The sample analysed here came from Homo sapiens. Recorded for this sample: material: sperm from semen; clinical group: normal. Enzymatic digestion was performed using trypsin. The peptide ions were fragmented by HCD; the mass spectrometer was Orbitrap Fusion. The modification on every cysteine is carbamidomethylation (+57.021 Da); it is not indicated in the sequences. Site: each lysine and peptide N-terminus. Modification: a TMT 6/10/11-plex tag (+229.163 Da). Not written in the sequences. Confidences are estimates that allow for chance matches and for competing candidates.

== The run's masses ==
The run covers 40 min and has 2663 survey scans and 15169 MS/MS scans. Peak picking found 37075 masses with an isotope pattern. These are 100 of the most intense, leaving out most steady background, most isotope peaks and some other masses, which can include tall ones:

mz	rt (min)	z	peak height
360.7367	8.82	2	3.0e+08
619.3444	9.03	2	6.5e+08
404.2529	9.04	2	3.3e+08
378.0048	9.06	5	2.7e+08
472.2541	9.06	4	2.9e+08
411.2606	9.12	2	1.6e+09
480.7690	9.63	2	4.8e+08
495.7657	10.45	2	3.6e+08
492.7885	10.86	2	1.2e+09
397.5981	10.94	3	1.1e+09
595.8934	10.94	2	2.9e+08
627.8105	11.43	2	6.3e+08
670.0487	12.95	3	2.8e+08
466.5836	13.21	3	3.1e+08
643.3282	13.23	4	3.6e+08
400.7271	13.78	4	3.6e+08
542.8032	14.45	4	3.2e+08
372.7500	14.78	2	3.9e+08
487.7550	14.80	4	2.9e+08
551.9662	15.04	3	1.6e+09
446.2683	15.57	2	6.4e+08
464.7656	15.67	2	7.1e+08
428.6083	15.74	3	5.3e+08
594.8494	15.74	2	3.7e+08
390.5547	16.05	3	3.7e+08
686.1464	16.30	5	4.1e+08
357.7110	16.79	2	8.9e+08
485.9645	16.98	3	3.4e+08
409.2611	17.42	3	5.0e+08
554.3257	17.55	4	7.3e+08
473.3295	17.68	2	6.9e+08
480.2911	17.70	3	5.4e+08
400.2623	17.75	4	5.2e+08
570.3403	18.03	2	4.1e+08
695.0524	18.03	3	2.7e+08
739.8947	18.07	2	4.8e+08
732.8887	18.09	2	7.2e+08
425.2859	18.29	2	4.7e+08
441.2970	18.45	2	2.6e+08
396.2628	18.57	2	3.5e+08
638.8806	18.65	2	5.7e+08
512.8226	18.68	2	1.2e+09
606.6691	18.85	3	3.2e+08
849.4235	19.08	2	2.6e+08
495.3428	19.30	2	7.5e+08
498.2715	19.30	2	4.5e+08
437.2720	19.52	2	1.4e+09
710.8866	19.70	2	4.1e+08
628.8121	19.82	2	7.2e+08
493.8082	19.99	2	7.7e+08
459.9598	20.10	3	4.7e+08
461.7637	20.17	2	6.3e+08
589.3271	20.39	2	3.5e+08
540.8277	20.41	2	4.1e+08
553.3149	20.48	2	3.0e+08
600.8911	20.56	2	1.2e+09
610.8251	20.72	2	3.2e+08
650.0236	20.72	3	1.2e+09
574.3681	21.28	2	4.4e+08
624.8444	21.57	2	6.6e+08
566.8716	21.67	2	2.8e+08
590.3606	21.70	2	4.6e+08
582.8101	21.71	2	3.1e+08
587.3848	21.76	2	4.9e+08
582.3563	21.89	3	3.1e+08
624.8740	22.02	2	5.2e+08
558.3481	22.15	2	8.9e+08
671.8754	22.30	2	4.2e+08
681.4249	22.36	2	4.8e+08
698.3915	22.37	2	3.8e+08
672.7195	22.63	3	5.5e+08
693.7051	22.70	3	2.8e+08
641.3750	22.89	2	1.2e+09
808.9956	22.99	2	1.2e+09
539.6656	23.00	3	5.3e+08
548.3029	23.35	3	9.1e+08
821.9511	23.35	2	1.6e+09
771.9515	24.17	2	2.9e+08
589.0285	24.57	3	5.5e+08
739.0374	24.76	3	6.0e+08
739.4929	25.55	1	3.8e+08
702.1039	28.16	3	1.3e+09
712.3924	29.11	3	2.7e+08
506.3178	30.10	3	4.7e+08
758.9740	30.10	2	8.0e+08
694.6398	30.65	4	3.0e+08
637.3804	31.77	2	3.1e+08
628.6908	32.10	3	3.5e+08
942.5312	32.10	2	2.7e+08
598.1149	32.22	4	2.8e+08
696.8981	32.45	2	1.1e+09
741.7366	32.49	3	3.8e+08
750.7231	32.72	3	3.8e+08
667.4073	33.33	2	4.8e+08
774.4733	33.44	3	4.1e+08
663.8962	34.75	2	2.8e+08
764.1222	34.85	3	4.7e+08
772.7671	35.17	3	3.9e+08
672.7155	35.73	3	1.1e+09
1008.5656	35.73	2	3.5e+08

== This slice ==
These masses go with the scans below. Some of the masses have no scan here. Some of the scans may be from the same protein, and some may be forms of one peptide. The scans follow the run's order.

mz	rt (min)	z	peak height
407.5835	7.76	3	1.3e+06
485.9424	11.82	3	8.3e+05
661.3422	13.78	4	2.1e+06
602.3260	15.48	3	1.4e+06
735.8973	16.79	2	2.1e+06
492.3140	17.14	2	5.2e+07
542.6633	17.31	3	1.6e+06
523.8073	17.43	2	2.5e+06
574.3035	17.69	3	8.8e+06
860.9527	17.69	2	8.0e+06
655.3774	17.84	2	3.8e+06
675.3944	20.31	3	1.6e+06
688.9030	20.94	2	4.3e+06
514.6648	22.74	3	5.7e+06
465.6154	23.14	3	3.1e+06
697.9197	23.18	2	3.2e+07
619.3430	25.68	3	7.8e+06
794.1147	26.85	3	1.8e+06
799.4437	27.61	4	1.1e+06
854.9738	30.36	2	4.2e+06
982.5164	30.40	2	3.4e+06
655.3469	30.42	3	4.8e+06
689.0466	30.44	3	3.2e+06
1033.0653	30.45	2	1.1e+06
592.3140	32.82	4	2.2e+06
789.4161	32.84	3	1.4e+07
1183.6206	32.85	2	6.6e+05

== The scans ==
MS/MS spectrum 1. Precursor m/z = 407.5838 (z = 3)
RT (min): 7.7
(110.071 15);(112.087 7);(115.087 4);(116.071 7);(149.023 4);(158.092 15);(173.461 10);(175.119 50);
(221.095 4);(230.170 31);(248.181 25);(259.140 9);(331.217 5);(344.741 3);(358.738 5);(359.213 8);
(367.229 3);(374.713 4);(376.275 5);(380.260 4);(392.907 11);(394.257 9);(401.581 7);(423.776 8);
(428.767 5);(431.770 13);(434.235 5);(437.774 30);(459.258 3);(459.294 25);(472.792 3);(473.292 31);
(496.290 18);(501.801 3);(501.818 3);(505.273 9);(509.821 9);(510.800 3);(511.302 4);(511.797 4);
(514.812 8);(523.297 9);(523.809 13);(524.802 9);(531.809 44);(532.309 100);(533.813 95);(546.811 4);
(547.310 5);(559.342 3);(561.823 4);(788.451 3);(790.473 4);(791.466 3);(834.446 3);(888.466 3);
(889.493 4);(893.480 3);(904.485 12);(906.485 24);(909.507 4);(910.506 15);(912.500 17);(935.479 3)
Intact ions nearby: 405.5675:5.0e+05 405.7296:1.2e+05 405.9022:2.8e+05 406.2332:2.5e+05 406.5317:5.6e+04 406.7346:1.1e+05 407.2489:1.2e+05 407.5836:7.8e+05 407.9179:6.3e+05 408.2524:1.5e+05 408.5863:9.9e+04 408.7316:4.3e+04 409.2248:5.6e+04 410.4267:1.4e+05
Peak identities:
- 175.119: y1 +R
- 434.235: y4 +SAT
- 505.273: y5 +A
- 431.770: y6²⁺ +K
- 359.213: b1 +E
- 358.738: b2²⁺ +K
- 394.257: b3²⁺ +A
- 437.774: b4²⁺ +S
- 473.292: b5²⁺ +A
- 158.092: y1-NH3
- 259.140: y2-NH3
- 428.767: b4-H2O²⁺
- 514.812: b6-H2O²⁺
- 331.217: a1
- 401.581: parent-H2O³⁺
- 112.087: imm(R-NH3)
- 230.170: intact tag
Top hit: EKASATR 99%
From: Damage-control phosphatase ARMT1 (ARMT1, Q9H993)

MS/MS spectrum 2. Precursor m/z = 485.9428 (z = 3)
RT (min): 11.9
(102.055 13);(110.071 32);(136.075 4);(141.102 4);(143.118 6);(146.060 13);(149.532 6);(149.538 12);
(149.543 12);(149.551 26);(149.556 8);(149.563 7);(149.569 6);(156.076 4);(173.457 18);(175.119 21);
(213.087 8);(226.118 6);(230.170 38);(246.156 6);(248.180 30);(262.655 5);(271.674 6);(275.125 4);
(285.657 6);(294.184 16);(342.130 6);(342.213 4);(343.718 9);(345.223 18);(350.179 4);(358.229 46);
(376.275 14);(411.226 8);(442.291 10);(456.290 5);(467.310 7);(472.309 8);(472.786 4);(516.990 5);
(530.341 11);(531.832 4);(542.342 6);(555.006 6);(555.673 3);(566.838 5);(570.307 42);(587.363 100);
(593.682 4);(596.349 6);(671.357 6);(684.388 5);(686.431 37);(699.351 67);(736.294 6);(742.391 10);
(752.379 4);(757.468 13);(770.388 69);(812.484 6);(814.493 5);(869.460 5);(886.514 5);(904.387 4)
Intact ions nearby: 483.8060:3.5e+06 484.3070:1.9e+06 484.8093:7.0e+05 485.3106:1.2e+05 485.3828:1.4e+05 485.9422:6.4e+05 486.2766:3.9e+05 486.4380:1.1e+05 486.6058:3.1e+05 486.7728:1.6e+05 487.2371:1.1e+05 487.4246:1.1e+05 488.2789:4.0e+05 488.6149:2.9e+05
Peak identities: nothing assigned
Top hit: none found

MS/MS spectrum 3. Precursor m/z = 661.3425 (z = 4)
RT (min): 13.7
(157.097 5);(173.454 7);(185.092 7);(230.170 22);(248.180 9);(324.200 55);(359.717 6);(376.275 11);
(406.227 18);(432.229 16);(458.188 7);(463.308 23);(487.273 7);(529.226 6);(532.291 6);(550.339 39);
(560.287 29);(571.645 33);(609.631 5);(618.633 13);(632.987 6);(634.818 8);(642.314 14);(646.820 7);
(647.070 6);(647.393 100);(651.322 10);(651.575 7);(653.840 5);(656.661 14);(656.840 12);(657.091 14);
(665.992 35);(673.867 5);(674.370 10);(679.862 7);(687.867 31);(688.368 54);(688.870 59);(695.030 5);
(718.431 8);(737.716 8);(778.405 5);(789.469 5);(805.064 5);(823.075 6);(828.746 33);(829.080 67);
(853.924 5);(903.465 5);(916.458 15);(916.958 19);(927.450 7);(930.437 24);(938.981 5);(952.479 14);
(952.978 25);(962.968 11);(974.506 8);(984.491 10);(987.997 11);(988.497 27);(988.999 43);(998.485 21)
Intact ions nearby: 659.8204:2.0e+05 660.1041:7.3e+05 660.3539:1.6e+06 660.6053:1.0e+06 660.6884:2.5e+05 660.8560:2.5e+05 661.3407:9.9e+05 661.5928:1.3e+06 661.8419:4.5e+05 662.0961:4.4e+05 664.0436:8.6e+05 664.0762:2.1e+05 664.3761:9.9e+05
Peak identities: nothing assigned
Top hit: no peptide assigned

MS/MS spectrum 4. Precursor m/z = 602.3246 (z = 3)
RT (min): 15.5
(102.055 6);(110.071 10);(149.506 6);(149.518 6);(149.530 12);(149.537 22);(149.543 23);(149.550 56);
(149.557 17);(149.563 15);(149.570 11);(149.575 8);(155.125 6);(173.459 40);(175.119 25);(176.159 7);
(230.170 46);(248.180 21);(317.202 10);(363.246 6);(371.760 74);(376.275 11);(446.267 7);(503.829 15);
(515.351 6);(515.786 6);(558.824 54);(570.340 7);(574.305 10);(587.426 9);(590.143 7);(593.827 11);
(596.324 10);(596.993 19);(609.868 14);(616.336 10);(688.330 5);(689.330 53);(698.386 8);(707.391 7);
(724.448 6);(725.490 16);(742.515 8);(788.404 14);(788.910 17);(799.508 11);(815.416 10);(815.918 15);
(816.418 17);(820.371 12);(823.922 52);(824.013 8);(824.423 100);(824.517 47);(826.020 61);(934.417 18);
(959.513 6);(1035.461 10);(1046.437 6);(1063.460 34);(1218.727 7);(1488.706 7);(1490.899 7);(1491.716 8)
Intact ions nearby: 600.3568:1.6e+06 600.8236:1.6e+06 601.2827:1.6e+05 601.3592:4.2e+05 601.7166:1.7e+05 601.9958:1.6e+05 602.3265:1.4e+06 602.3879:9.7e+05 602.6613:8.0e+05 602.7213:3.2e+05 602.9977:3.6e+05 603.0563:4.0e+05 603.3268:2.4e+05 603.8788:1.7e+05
Peak identities:
- 175.119: y1 +R
- 742.515: y4 +PLK
- 371.760: y4²⁺
- 558.824: y7²⁺ +MNE
- 616.336: y8²⁺ +D
- 317.202: b1 +S
- 574.305: b3 +QE
- 689.330: b4 +D
- 820.371: b5 +M
- 934.417: b6 +N
- 1063.460: b7 +E
- 515.351: y2-NH3
- 725.490: y4-NH3
- 363.246: y4-NH3²⁺
- 1046.437: b7-NH3
- 1035.461: a7
- 596.324: parent-H2O³⁺
- 102.055: imm(E)
- 230.170: intact tag
Top hit: SQEDMNEPLKR 99%
From: Isoform 3 of CLIP-associating protein 2 (CLASP2, O75122-3) (or a close relative)

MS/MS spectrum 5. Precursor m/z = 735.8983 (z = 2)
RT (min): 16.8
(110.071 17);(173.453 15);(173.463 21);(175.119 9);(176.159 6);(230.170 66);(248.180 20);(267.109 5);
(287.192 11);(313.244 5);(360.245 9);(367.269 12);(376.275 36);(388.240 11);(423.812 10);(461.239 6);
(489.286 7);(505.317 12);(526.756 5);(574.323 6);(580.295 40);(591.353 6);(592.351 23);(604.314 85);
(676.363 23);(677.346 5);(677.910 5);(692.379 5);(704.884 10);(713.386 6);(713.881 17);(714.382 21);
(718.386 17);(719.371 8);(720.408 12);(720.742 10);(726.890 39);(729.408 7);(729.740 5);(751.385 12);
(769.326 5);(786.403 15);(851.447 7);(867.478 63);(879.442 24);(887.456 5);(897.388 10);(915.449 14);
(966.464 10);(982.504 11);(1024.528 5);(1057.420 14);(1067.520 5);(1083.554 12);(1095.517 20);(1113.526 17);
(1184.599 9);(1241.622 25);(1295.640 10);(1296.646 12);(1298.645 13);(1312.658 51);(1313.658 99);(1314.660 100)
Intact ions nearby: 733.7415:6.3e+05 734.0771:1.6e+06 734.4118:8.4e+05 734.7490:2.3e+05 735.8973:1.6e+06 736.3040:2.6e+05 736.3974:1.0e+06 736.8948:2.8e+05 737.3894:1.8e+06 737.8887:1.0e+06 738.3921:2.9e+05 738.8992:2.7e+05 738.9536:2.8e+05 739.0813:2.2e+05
Peak identities:
- 376.275: y1 +K
- 505.317: y2 +E
- 592.351: y3 +S
- 720.408: y4 +Q
- 867.478: y5 +F
- 982.504: y6 +D
- 1083.554: y7 +T
- 1184.599: y8 +T
- 287.192: b1 +G
- 388.240: b2 +T
- 489.286: b3 +T
- 604.314: b4 +D
- 751.385: b5 +F
- 879.442: b6 +Q
- 966.464: b7 +S
- 1095.517: b8 +E
- 360.245: a2
- 851.447: a6
- 1067.520: a8
- 726.890: parent-H2O²⁺
- 230.170: intact tag
Top hit: GTTDFQSEK 99%
From: Spermatogenesis-associated protein 31D1 (SPATA31D1, Q6ZQQ2)

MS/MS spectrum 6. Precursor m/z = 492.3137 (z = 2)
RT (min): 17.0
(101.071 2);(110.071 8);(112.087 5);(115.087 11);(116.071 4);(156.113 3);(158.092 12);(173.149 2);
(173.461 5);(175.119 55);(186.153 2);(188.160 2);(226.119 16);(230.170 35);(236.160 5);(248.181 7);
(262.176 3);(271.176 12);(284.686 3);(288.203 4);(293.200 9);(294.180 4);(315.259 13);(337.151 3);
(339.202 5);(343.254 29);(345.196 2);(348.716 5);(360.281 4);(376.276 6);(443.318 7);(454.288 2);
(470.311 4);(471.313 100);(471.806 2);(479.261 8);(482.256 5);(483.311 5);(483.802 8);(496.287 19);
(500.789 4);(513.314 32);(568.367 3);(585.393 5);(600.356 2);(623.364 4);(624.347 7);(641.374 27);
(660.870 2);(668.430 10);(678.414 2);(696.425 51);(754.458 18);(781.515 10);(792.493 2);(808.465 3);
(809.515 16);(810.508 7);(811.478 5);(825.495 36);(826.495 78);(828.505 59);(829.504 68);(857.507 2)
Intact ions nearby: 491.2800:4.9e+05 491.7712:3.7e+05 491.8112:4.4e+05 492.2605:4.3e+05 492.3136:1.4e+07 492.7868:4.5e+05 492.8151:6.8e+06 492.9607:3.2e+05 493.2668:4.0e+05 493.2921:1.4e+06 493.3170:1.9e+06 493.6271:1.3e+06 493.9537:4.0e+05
Peak identities:
- 175.119: y1 +R
- 288.203: y2 +L
- 513.314: y5 +PGA
- 641.374: y7 +AG
- 343.254: b1 +L
- 471.313: b3 +AG
- 568.367: b4 +P
- 696.425: b6 +GA
- 809.515: b7 +L
- 158.092: y1-NH3
- 271.176: y2-NH3
- 496.287: y5-NH3
- 624.347: y7-NH3
- 678.414: b6-H2O
- 315.259: a1
- 443.318: a3
- 668.430: a6
- 781.515: a7
- 483.311: parent-H2O²⁺
- 483.802: parent-NH3²⁺
- 226.119: int AGP
- 339.202: int PGAL
- 112.087: imm(R-NH3)
- 230.170: intact tag
Top hit: LAGPGALR 95%
From: Leucine-rich repeat-containing protein 14B (LRRC14B, A6NHZ5)

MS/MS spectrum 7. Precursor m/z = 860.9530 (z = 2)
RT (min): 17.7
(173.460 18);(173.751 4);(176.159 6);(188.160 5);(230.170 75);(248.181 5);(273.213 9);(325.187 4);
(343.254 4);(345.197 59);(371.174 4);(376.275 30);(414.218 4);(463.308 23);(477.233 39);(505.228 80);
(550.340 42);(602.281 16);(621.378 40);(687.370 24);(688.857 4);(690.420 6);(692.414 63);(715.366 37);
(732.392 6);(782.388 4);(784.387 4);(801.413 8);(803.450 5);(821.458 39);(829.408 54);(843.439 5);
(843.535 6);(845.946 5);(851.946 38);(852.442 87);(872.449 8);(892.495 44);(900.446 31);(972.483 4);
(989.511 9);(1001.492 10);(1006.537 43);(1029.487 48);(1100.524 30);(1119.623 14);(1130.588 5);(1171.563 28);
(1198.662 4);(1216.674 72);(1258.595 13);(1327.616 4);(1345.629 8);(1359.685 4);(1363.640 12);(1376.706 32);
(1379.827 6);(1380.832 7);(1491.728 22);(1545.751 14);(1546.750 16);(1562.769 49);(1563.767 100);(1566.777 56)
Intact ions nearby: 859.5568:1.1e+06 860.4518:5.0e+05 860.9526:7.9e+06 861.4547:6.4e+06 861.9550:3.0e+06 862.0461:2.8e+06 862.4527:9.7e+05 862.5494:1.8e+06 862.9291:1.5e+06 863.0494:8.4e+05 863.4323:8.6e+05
Peak identities:
- 376.275: y1 +K
- 463.308: y2 +S
- 550.340: y3 +S
- 621.378: y4 +A
- 692.414: y5 +A
- 821.458: y6 +E
- 892.495: y7 +A
- 1006.537: y8 +N
- 1119.623: y9 +L
- 1216.674: y10 +P
- 1376.706: y11 +C
- 688.857: y11²⁺
- 345.197: b1 +D
- 505.228: b2 +C
- 602.281: b3 +P
- 715.366: b4 +L
- 829.408: b5 +N
- 900.446: b6 +A
- 1029.487: b7 +E
- 1100.524: b8 +A
- 1171.563: b9 +A
- 1258.595: b10 +S
- 1345.629: b11 +S
- 803.450: y6-H2O
- 989.511: y8-NH3
- 1198.662: y10-H2O
- 1359.685: y11-NH3
- 1327.616: b11-H2O
- 477.233: a2
- 687.370: a4
- 801.413: a5
- 872.449: a6
- 1001.492: a7
- 851.946: parent-H2O²⁺
- 852.442: parent-NH3²⁺
- 325.187: int PLN
- 371.174: int CPL
- 230.170: intact tag
Top hit: DCPLNAEAASSK 99%
From: AP-1 complex subunit beta-1 (AP1B1, Q10567)

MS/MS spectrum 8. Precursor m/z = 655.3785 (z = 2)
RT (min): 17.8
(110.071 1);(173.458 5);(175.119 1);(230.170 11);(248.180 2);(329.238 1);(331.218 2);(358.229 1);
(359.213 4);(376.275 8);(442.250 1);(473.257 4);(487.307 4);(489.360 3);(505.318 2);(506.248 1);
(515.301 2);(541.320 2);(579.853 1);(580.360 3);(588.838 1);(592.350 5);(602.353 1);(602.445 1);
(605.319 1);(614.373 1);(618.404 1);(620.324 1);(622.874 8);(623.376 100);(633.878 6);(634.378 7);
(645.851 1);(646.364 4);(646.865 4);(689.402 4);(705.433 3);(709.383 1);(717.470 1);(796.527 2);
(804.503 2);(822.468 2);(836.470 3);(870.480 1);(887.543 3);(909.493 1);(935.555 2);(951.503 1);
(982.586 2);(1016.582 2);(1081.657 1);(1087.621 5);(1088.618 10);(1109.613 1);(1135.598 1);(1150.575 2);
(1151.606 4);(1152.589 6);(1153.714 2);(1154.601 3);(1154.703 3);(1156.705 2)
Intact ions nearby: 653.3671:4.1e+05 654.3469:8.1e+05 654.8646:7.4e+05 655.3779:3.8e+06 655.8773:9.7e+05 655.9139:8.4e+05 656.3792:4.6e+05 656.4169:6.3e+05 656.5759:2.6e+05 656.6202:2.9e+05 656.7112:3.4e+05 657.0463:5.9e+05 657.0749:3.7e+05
Peak identities:
- 376.275: y1 +K
- 505.318: y2 +E
- 592.350: y3 +S
- 705.433: y4 +L
- 804.503: y5 +V
- 359.213: b1 +E
- 506.248: b2 +M[+15.9949]
- 605.319: b3 +V
- 487.307: y2-H2O
- 887.543: y6-CH4SO
- 442.250: b2-CH4SO
- 541.320: b3-CH4SO
- 870.480: b6-CH4SO
- 331.218: a1
- 623.376: parent-CH4SO²⁺
- 646.364: parent-H2O²⁺
- 646.865: parent-NH3²⁺
- 230.170: intact tag
Top hit: EM[+15.9949]VLSEK 90%
From: Dolichyl-diphosphooligosaccharide--protein glycosyltransferase subunit MAGT1 (MAGT1, Q9H0U3) (or a close relative)

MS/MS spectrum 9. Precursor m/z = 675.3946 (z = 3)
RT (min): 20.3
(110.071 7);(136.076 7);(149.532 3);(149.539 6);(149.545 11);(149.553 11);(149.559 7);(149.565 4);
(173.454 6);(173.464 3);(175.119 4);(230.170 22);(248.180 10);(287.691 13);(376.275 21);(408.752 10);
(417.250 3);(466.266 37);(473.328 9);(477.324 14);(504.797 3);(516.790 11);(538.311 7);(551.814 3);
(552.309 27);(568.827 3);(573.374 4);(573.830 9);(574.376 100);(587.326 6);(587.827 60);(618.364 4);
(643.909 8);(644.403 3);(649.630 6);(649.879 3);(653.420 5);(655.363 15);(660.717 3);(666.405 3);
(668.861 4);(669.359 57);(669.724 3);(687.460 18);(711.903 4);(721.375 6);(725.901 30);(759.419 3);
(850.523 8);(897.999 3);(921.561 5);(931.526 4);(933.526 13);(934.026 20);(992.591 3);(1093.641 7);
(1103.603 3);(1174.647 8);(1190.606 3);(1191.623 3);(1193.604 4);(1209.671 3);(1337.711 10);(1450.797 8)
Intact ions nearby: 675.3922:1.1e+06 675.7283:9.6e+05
Peak identities:
- 376.275: y1 +K
- 477.324: y2 +T
- 574.376: y3 +P
- 287.691: y3²⁺
- 687.460: y4 +L
- 850.523: y5 +Y
- 921.561: y6 +A
- 992.591: y7 +A
- 1093.641: y8 +T
- 408.752: b3²⁺ +NKD
- 931.526: b4 +D
- 466.266: b4²⁺
- 516.790: b5²⁺ +T
- 1103.603: b6 +A
- 552.309: b6²⁺
- 1174.647: b7 +A
- 587.827: b7²⁺
- 1337.711: b8 +Y
- 669.359: b8²⁺
- 1450.797: b9 +L
- 725.901: b9²⁺
- 417.250: y5-NH3²⁺
- 136.076: imm(Y)
- 230.170: intact tag
Top hit: NKDDTAAYLPTK 99%
From: HEAT repeat-containing protein 5B (HEATR5B, Q9P2D3)

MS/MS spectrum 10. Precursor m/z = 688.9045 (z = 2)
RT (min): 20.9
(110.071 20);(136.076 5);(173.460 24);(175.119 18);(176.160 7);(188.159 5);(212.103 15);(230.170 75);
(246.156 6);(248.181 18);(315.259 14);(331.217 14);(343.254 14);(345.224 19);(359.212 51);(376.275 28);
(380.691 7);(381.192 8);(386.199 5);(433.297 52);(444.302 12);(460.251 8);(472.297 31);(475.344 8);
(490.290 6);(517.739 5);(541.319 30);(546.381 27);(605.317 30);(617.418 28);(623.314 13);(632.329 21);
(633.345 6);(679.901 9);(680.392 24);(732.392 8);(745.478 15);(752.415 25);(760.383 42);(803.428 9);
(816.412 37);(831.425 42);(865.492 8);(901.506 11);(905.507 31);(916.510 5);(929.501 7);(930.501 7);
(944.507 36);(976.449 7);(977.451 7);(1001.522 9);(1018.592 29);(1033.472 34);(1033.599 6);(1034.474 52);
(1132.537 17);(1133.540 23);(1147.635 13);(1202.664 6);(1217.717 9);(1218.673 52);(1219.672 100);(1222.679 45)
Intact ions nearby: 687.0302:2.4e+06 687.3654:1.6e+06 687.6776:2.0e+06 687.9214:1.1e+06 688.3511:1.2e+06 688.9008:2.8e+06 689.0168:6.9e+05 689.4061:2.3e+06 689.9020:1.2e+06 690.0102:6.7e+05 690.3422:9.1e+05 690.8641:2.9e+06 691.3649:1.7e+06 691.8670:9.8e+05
Peak identities:
- 376.275: y1 +K
- 433.297: y2 +G
- 546.381: y3 +I
- 617.418: y4 +A
- 745.478: y5 +Q
- 905.507: y6 +C
- 1018.592: y7 +I
- 359.212: b1 +E
- 472.297: b2 +I
- 632.329: b3 +C
- 760.383: b4 +Q
- 831.425: b5 +A
- 944.507: b6 +I
- 1001.522: b7 +G
- 331.217: a1
- 444.302: a2
- 732.392: a4
- 803.428: a5
- 916.510: a6
- 679.901: parent-H2O²⁺
- 680.392: parent-NH3²⁺
- 230.170: intact tag
Top hit: EICQAIGK 99%
From: HEAT repeat-containing protein 5B (HEATR5B, Q9P2D3)

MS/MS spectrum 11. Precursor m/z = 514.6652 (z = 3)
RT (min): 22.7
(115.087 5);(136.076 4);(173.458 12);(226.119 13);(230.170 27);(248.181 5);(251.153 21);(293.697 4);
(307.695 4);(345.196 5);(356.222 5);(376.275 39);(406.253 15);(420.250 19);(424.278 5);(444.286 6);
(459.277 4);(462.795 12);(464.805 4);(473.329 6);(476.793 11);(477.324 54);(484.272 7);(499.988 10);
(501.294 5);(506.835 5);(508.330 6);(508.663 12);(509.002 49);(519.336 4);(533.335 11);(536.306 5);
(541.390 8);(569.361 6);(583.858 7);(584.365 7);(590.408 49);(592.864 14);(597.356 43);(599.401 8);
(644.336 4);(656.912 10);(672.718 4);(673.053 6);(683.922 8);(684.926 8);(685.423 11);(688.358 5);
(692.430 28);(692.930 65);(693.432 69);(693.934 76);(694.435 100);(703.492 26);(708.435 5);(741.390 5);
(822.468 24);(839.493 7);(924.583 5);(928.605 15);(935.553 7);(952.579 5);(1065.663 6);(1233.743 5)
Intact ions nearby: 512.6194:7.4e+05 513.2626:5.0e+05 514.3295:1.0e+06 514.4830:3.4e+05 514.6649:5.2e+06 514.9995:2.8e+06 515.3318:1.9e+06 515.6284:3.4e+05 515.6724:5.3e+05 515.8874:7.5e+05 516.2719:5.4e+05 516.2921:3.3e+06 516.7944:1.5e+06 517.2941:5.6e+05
Peak identities:
- 376.275: y1 +K
- 477.324: y2 +T
- 590.408: y3 +L
- 703.492: y4 +I
- 928.605: y6 +PQ
- 464.805: y6²⁺
- 599.401: y8²⁺ +RI
- 345.196: b1 +D
- 501.294: b2 +R
- 251.153: b2²⁺
- 307.695: b3²⁺ +I
- 356.222: b4²⁺ +P
- 839.493: b5 +Q
- 420.250: b5²⁺
- 952.579: b6 +I
- 476.793: b6²⁺
- 1065.663: b7 +L
- 533.335: b7²⁺
- 583.858: b8²⁺ +T
- 484.272: b2-NH3
- 597.356: b3-NH3
- 822.468: b5-NH3
- 935.553: b6-NH3
- 924.583: a6
- 508.663: parent-H2O³⁺
- 226.119: int PQ
- 230.170: intact tag
- 584.365: b8²⁺ isotope
Top hit: DRIPQILTK 99%
From: Damage-control phosphatase ARMT1 (ARMT1, Q9H993)

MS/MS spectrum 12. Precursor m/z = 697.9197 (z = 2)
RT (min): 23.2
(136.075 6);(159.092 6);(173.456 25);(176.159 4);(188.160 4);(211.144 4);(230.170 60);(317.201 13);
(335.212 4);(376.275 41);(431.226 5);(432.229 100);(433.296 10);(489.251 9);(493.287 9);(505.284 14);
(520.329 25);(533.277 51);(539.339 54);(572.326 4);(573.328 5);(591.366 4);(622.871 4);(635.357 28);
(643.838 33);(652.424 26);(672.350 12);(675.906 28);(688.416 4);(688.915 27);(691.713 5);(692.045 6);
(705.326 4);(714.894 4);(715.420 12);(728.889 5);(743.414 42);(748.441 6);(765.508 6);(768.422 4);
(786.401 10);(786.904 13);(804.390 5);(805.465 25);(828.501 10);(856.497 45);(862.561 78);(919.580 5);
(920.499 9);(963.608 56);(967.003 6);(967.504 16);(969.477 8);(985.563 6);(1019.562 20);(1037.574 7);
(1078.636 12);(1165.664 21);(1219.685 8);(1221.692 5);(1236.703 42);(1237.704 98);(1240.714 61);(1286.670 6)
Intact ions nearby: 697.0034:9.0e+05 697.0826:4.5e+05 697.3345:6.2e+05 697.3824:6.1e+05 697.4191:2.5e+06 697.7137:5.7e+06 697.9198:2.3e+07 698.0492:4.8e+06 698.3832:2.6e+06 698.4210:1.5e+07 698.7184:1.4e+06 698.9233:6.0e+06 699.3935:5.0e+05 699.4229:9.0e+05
Peak identities:
- 376.275: y1 +K
- 539.339: y2 +Y
- 652.424: y3 +I
- 765.508: y4 +L
- 862.561: y5 +P
- 963.608: y6 +T
- 1078.636: y7 +D
- 317.201: b1 +S
- 432.229: b2 +D
- 533.277: b3 +T
- 743.414: b5 +PL
- 856.497: b6 +I
- 1019.562: b7 +Y
- 505.284: a3
- 715.420: a5
- 828.501: a6
- 688.915: parent-H2O²⁺
- 211.144: int PL
- 136.075: imm(Y)
- 230.170: intact tag
Top hit: SDTPLIYK 99%
From: Isoleucine--tRNA ligase, cytoplasmic (IARS1, P41252)
Probably co-isolated: NRPTSISWDGLDSGK/3 at m/z 697.71, with y2 433.296, y3 520.329, y4 635.357, y5 748.441, y6 805.465, b7 985.563, b9 1286.670

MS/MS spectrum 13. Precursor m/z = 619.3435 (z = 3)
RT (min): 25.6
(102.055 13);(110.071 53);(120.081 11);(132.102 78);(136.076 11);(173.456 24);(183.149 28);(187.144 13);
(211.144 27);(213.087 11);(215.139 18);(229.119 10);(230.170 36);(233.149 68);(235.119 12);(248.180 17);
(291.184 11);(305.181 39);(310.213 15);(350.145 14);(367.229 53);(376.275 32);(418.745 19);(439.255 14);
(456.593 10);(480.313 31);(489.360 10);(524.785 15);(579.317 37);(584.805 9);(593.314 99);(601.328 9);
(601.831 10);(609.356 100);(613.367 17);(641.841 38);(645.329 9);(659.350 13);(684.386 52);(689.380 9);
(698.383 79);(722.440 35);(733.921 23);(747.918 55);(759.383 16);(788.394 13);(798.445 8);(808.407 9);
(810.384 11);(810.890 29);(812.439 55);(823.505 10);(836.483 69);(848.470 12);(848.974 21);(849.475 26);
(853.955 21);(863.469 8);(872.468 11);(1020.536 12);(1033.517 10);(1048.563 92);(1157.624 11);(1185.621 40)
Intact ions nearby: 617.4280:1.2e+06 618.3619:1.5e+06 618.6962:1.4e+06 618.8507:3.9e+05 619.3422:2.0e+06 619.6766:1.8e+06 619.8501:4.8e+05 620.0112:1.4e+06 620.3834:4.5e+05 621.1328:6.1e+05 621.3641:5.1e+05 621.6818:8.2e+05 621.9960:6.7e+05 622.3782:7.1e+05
Peak identities:
- 376.275: y1 +K
- 808.407: y5
- 1033.517: y7 +PQ
- 613.367: b3 +VHF
- 823.505: b5 +PI
- 110.071: imm(H)
- 120.081: imm(F)
- 230.170: intact tag
Top hit: VHFPIPQADMDK 20% or CRRVYSGWWK 5%
From: Transforming growth factor beta receptor type 3 (TGFBR3, Q03167), if the peptide is right

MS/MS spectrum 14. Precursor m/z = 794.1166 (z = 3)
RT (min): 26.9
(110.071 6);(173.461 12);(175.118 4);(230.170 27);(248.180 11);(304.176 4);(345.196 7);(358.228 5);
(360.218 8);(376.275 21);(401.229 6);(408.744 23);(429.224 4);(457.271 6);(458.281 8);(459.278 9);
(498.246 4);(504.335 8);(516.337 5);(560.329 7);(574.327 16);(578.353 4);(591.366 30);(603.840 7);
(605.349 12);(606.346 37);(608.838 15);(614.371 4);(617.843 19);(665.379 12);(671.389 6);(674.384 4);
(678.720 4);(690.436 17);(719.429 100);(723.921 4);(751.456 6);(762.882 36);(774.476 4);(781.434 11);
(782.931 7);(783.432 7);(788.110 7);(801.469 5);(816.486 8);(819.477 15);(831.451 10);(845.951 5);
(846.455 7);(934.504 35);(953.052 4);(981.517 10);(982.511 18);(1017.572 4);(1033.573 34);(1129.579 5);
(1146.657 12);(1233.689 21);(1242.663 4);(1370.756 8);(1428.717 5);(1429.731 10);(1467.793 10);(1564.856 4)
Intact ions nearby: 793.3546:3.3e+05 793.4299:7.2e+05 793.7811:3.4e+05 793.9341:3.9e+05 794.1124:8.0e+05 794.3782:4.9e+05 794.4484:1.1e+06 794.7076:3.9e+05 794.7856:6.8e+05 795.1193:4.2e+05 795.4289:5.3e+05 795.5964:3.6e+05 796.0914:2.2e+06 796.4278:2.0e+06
Peak identities:
- 376.275: y1 +K
- 504.335: y2 +Q
- 591.366: y3 +S
- 690.436: y4 +V
- 819.477: y5 +E
- 934.504: y6 +D
- 1033.573: y7 +V
- 1146.657: y8 +I
- 1233.689: y9 +S
- 1370.756: y10 +H
- 1467.793: y11 +P
- 1564.856: y12 +P
- 782.931: y12²⁺
- 831.451: y13²⁺ +P
- 358.228: b1 +Q
- 459.278: b2 +T
- 606.346: b3 +F
- 719.429: b4 +L
- 816.486: b5 +P
- 574.327: b8²⁺ +PPH
- 617.843: b9²⁺ +S
- 674.384: b10²⁺ +I
- 723.921: b11²⁺ +V
- 781.434: b12²⁺ +D
- 845.951: b13²⁺ +E
- 801.469: y5-H2O
- 608.838: b9-H2O²⁺
- 665.379: b10-H2O²⁺
- 578.353: a3
- 788.110: parent-H2O³⁺
- 429.224: int PPPH
- 110.071: imm(H)
- 230.170: intact tag
- 783.432: y12²⁺ isotope
- 846.455: b13²⁺ isotope
Top hit: QTFLPPPHSIVDEVSQK 99%
From: Spermatogenesis-associated protein 31D1 (SPATA31D1, Q6ZQQ2)

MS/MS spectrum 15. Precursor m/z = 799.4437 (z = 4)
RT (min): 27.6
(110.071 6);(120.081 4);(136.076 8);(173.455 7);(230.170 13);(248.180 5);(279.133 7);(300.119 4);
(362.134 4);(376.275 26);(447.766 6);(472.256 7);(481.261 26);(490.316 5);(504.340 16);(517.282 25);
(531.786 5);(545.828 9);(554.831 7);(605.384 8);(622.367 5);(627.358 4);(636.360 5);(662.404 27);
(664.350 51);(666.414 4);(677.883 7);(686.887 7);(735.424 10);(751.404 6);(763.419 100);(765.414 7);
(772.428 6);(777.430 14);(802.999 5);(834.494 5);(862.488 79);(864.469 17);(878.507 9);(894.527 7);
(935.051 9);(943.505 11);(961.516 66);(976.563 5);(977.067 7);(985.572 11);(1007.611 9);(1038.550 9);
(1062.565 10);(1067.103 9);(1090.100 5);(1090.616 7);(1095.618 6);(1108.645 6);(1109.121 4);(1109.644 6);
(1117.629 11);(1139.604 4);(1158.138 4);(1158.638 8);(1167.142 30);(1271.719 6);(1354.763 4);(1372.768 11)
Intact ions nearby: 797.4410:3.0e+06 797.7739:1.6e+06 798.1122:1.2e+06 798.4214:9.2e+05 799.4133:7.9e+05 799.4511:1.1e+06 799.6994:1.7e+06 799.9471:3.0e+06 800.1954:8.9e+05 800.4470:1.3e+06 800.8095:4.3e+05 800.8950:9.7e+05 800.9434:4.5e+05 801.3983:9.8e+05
Peak identities:
- 376.275: y1 +K
- 504.340: y2 +Q
- 605.384: y3 +T
- 662.404: y4 +G
- 777.430: y5 +D
- 864.469: y6 +S
- 961.516: y7 +P
- 481.261: y7²⁺
- 1062.565: y8 +T
- 531.786: y8²⁺
- 1090.100: y16²⁺
- 1167.142: y18²⁺ +PG
- 517.282: b3 +ATD
- 664.350: b4 +F
- 763.419: b5 +V
- 862.488: b6 +V
- 878.507: b13²⁺
- 935.051: b14²⁺ +I
- 985.572: b15²⁺ +T
- 1067.103: b16²⁺ +Y
- 1117.629: b17²⁺ +T
- 943.505: y7-H2O
- 472.256: y7-H2O²⁺
- 1158.138: y18-H2O²⁺
- 1158.638: y18-NH3²⁺
- 976.563: b15-H2O²⁺
- 977.067: b15-NH3²⁺
- 1109.121: b17-NH3²⁺
- 636.360: a4
- 735.424: a5
- 834.494: a6
- 300.119: int PSD
- 666.414: int PGPGK
- 120.081: imm(F)
- 136.076: imm(Y)
- 230.170: intact tag
Top hit: ATDFVVPGPGKVEITYTPSDGTQK 99%
From: Isocitrate dehydrogenase [NADP] cytoplasmic (IDH1, O75874)

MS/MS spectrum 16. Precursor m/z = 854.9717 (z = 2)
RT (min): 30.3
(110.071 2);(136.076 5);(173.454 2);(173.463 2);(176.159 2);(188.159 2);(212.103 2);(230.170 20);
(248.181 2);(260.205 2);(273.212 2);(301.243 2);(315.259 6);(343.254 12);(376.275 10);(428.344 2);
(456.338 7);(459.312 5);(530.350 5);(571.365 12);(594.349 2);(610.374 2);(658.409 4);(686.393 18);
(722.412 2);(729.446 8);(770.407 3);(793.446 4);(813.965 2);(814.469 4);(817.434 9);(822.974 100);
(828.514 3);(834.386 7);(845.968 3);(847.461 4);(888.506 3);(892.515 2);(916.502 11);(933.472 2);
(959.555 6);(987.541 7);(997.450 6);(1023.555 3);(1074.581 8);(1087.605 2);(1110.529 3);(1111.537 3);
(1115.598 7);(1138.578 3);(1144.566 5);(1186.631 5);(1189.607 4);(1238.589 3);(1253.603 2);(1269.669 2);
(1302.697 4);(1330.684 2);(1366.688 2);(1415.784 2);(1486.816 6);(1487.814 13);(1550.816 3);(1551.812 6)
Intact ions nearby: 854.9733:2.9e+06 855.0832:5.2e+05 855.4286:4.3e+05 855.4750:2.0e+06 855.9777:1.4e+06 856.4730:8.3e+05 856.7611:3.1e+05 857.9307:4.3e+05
Peak identities:
- 376.275: y1 +K
- 594.349: y3 +AM[+15.9949]
- 722.412: y4 +Q
- 793.446: y5 +A
- 892.515: y6 +V
- 1023.555: y7 +M
- 1138.578: y8 +D
- 1253.603: y9 +D
- 1366.688: y10 +I
- 343.254: b1 +L
- 456.338: b2 +I
- 571.365: b3 +D
- 686.393: b4 +D
- 817.434: b5 +M
- 916.502: b6 +V
- 987.541: b7 +A
- 1115.598: b8 +Q
- 1186.631: b9 +A
- 459.312: y2-CH4SO
- 530.350: y3-CH4SO
- 658.409: y4-CH4SO
- 729.446: y5-CH4SO
- 828.514: y6-CH4SO
- 959.555: y7-CH4SO
- 1074.581: y8-CH4SO
- 1189.607: y9-CH4SO
- 1302.697: y10-CH4SO
- 1269.669: b10-CH4SO
- 315.259: a1
- 428.344: a2
- 888.506: a6
- 1087.605: a8
- 822.974: parent-CH4SO²⁺
- 845.968: parent-H2O²⁺
- 230.170: intact tag
Top hit: LIDDMVAQAM[+15.9949]K 99%
From: Isocitrate dehydrogenase [NADP] cytoplasmic (IDH1, O75874)

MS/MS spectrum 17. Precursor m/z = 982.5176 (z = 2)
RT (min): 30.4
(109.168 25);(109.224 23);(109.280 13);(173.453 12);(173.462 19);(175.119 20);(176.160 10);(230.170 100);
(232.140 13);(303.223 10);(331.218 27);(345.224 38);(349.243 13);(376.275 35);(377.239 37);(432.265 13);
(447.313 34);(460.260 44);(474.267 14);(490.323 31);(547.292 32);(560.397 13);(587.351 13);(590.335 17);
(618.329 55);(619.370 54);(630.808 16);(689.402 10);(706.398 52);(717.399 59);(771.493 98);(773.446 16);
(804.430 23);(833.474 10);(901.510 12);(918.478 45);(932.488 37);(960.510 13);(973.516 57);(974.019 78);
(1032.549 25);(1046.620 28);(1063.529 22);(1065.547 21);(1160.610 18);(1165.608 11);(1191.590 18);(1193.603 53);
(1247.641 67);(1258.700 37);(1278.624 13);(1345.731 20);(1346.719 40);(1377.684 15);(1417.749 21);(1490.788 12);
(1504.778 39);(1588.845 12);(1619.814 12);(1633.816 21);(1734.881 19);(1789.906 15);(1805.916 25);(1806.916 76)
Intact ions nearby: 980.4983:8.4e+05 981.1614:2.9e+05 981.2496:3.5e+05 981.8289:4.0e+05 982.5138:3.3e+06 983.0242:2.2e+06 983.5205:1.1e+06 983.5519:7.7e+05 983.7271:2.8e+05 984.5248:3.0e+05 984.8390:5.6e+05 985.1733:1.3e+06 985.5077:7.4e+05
Peak identities:
- 175.119: y1 +R
- 232.140: y2 +G
- 345.224: y3 +L
- 474.267: y4 +E
- 587.351: y5 +I
- 773.446: y7 +SV
- 901.510: y8 +Q
- 1032.549: y9 +M
- 1160.610: y10 +Q
- 1247.641: y11 +S
- 1346.719: y12 +V
- 1417.749: y13 +A
- 1504.778: y14 +S
- 1633.816: y15 +E
- 331.218: b1 +T
- 460.260: b2 +E
- 547.292: b3 +S
- 618.329: b4 +A
- 717.399: b5 +V
- 804.430: b6 +S
- 932.488: b7 +Q
- 1063.529: b8 +M
- 1191.590: b9 +Q
- 1278.624: b10 +S
- 1377.684: b11 +V
- 1619.814: b13 +IE
- 1789.906: b15 +LG
- 303.223: a1
- 432.265: a2
- 590.335: a4
- 689.402: a5
- 973.516: parent-H2O²⁺
- 230.170: intact tag
- 974.019: parent-H2O²⁺ isotope
Top hit: TESAVSQMQSVIELGR 99%
From: Isoleucine--tRNA ligase, cytoplasmic (IARS1, P41252)
Probably co-isolated: FLESPDFQPNIAK/2 at m/z 982.55, with y1 376.275, y2 447.313, b2 490.323, y3 560.397, b3 619.370, b4 706.398, y5 771.493, b6 918.478, y7 1046.620, b7 1065.547, b8 1193.603, y9 1258.700, y10 1345.731

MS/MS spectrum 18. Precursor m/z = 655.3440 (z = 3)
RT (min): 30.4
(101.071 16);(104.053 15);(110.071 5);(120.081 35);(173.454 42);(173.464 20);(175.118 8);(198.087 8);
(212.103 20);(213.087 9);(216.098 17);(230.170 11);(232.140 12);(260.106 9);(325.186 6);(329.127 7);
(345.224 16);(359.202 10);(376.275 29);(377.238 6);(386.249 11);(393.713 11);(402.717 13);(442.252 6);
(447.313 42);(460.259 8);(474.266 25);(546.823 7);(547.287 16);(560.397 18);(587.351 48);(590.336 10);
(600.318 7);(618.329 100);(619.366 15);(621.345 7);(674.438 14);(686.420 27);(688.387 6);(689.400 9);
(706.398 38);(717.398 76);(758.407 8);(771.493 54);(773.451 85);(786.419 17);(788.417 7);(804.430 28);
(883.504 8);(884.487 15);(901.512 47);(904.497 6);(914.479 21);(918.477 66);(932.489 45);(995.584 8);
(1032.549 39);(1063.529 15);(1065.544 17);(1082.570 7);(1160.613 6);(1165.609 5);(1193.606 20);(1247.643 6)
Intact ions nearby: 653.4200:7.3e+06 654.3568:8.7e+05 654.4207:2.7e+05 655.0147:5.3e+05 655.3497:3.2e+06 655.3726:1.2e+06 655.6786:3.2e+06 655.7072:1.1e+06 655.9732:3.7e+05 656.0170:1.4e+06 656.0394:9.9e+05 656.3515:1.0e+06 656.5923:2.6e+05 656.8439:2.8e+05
Same neutral mass as scan 17, at another charge and at about the same time. The peaks in common include that scan's y3, y4, y5, y7, y8, y9, y10 and y11.
Peak identities:
- 175.118: y1 +R
- 232.140: y2 +G
- 345.224: y3 +L
- 474.266: y4 +E
- 587.351: y5 +I
- 686.420: y6 +V
- 773.451: y7 +S
- 901.512: y8 +Q
- 1032.549: y9 +M
- 1160.613: y10 +Q
- 1247.643: y11 +S
- 460.259: b2 +TE
- 547.287: b3 +S
- 618.329: b4 +A
- 717.398: b5 +V
- 804.430: b6 +S
- 932.489: b7 +Q
- 1063.529: b8 +M
- 883.504: y8-H2O
- 884.487: y8-NH3
- 442.252: b2-H2O
- 600.318: b4-H2O
- 786.419: b6-H2O
- 914.479: b7-H2O
- 590.336: a4
- 689.400: a5
- 904.497: a7
- 198.087: int SQ-H2O
- 216.098: int SQ
- 260.106: int QM
- 101.071: imm(Q)
- 104.053: imm(M)
- 230.170: intact tag
Top hit: TESAVSQMQSVIELGR 90%
From: Isoleucine--tRNA ligase, cytoplasmic (IARS1, P41252)

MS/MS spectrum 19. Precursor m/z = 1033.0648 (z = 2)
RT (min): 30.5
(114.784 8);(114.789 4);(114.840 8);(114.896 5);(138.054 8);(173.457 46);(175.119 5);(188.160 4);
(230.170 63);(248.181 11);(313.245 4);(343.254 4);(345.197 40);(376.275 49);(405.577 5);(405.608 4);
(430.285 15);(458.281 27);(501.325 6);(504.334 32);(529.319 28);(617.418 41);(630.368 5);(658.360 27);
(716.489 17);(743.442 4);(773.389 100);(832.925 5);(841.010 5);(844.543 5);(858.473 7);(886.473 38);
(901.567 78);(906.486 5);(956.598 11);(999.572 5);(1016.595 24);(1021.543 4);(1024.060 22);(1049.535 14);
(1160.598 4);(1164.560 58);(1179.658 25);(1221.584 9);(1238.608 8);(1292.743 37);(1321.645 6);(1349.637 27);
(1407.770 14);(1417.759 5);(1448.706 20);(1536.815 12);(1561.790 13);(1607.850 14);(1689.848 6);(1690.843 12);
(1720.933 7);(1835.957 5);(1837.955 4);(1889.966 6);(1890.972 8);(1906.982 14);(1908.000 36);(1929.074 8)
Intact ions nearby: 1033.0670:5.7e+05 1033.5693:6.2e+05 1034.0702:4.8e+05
Peak identities:
- 376.275: y1 +K
- 504.334: y2 +Q
- 617.418: y3 +L
- 716.489: y4 +V
- 844.543: y5 +Q
- 901.567: y6 +G
- 1016.595: y7 +D
- 1179.658: y8 +Y
- 1292.743: y9 +L
- 1407.770: y10 +D
- 1536.815: y11 +E
- 1607.850: y12 +A
- 1720.933: y13 +L
- 345.197: b1 +D
- 458.281: b2 +L
- 529.319: b3 +A
- 658.360: b4 +E
- 773.389: b5 +D
- 886.473: b6 +L
- 1049.535: b7 +Y
- 1164.560: b8 +D
- 1221.584: b9 +G
- 1349.637: b10 +Q
- 1448.706: b11 +V
- 1561.790: b12 +L
- 1689.848: b13 +Q
- 999.572: y7-NH3
- 430.285: a2
- 501.325: a3
- 630.368: a4
- 858.473: a6
- 1021.543: a7
- 1321.645: a10
- 1024.060: parent-H2O²⁺
- 230.170: intact tag
Top hit: DLAEDLYDGQVLQK 99%
From: Alpha-parvin (PARVA, Q9NVD7)

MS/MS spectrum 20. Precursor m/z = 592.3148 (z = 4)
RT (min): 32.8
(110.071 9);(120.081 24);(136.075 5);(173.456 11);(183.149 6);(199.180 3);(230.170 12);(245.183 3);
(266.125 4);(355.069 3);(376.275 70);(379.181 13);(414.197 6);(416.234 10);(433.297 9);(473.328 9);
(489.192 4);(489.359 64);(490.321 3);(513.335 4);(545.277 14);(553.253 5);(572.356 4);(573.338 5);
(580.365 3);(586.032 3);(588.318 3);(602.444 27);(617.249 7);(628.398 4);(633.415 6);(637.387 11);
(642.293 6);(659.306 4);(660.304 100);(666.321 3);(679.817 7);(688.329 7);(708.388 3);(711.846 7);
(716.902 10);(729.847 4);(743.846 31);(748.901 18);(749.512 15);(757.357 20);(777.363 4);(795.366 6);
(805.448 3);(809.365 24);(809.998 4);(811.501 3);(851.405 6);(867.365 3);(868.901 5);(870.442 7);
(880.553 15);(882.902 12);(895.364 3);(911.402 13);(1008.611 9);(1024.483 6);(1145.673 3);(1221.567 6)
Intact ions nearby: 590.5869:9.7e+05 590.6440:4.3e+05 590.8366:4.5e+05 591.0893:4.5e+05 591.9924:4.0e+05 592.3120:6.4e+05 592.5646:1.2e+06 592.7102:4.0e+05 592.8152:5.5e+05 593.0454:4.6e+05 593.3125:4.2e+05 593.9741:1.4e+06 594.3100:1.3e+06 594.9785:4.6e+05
Peak identities:
- 376.275: y1 +K
- 489.359: y2 +L
- 245.183: y2²⁺
- 602.444: y3 +L
- 749.512: y4 +F
- 880.553: y5 +M
- 1008.611: y6 +Q
- 1145.673: y7 +H
- 573.338: y7²⁺
- 748.901: y10²⁺ +M[+15.9949]GF
- 805.448: y11²⁺ +I
- 416.234: b2 +AD
- 545.277: b3 +E
- 660.304: b4 +D
- 757.357: b5 +P
- 870.442: b6 +I
- 1221.567: b9 +M[+15.9949]GF
- 679.817: b10²⁺ +H
- 743.846: b11²⁺ +Q
- 809.365: b12²⁺ +M
- 882.902: b13²⁺ +F
- 716.902: y10-CH4SO²⁺
- 642.293: b4-H2O
- 266.125: int HQ
- 489.192: int M[+15.9949]GFH
- 110.071: imm(H)
- 120.081: imm(F)
- 230.170: intact tag
Top hit: ADEDPIM[+15.9949]GFHQMFLLK 99%
From: Nuclear transport factor 2 (NUTF2, P61970)

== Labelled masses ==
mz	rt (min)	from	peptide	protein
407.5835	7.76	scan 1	EKASATR	ARMT1
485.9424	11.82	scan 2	no label	-
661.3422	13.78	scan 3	no label	-
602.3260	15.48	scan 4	SQEDMNEPLKR	CLASP2 (or a close relative)
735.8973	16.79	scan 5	GTTDFQSEK	SPATA31D1
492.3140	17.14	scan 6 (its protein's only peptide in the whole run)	LAGPGALR	LRRC14B (rests on one peptide)
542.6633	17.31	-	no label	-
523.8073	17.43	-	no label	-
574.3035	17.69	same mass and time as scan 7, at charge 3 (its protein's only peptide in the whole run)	DCPLNAEAASSK	AP1B1 (rests on one peptide)
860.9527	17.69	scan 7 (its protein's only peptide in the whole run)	DCPLNAEAASSK	AP1B1 (rests on one peptide)
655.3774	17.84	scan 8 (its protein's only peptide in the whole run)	EM[+15.9949]VLSEK	MAGT1 (or a close relative) (rests on one peptide)
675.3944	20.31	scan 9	NKDDTAAYLPTK	HEATR5B
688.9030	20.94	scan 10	EICQAIGK	HEATR5B
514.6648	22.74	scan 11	DRIPQILTK	ARMT1
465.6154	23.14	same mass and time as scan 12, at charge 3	SDTPLIYK	IARS1
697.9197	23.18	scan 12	SDTPLIYK	IARS1
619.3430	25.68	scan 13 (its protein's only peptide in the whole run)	VHFPIPQADMDK (only a guess)	TGFBR3, if the peptide is right (rests on one peptide)
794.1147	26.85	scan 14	QTFLPPPHSIVDEVSQK	SPATA31D1
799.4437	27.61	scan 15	ATDFVVPGPGKVEITYTPSDGTQK	IDH1
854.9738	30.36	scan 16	LIDDMVAQAM[+15.9949]K	IDH1
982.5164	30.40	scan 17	TESAVSQMQSVIELGR	IARS1
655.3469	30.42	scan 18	TESAVSQMQSVIELGR	IARS1
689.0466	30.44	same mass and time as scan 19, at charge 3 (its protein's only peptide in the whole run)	DLAEDLYDGQVLQK	PARVA (rests on one peptide)
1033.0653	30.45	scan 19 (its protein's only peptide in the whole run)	DLAEDLYDGQVLQK	PARVA (rests on one peptide)
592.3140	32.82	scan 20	ADEDPIM[+15.9949]GFHQMFLLK	NUTF2
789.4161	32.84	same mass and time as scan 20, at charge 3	ADEDPIM[+15.9949]GFHQMFLLK	NUTF2
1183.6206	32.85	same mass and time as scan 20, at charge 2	ADEDPIM[+15.9949]GFHQMFLLK	NUTF2

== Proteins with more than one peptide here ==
- Scans 1 and 11: 2 peptides of Damage-control phosphatase ARMT1 (ARMT1, Q9H993). These scans cover residues 23-31 and 241-247 of its 441 residues.
- Scans 5 and 14: 2 peptides of Spermatogenesis-associated protein 31D1 (SPATA31D1, Q6ZQQ2). These scans cover residues 1028-1036 and 1087-1103 of its 1576 residues.
- Scans 9 and 10: 2 peptides of HEAT repeat-containing protein 5B (HEATR5B, Q9P2D3). These scans cover residues 101-112 and 380-387 of its 2071 residues.
- Scans 12, 17 and 18: 2 peptides of Isoleucine--tRNA ligase, cytoplasmic (IARS1, P41252). These scans cover residues 403-410 and 818-833 of its 1262 residues.
- Scans 15 and 16: 2 peptides of Isocitrate dehydrogenase [NADP] cytoplasmic (IDH1, O75874). These scans cover residues 141-164 and 250-260 of its 414 residues.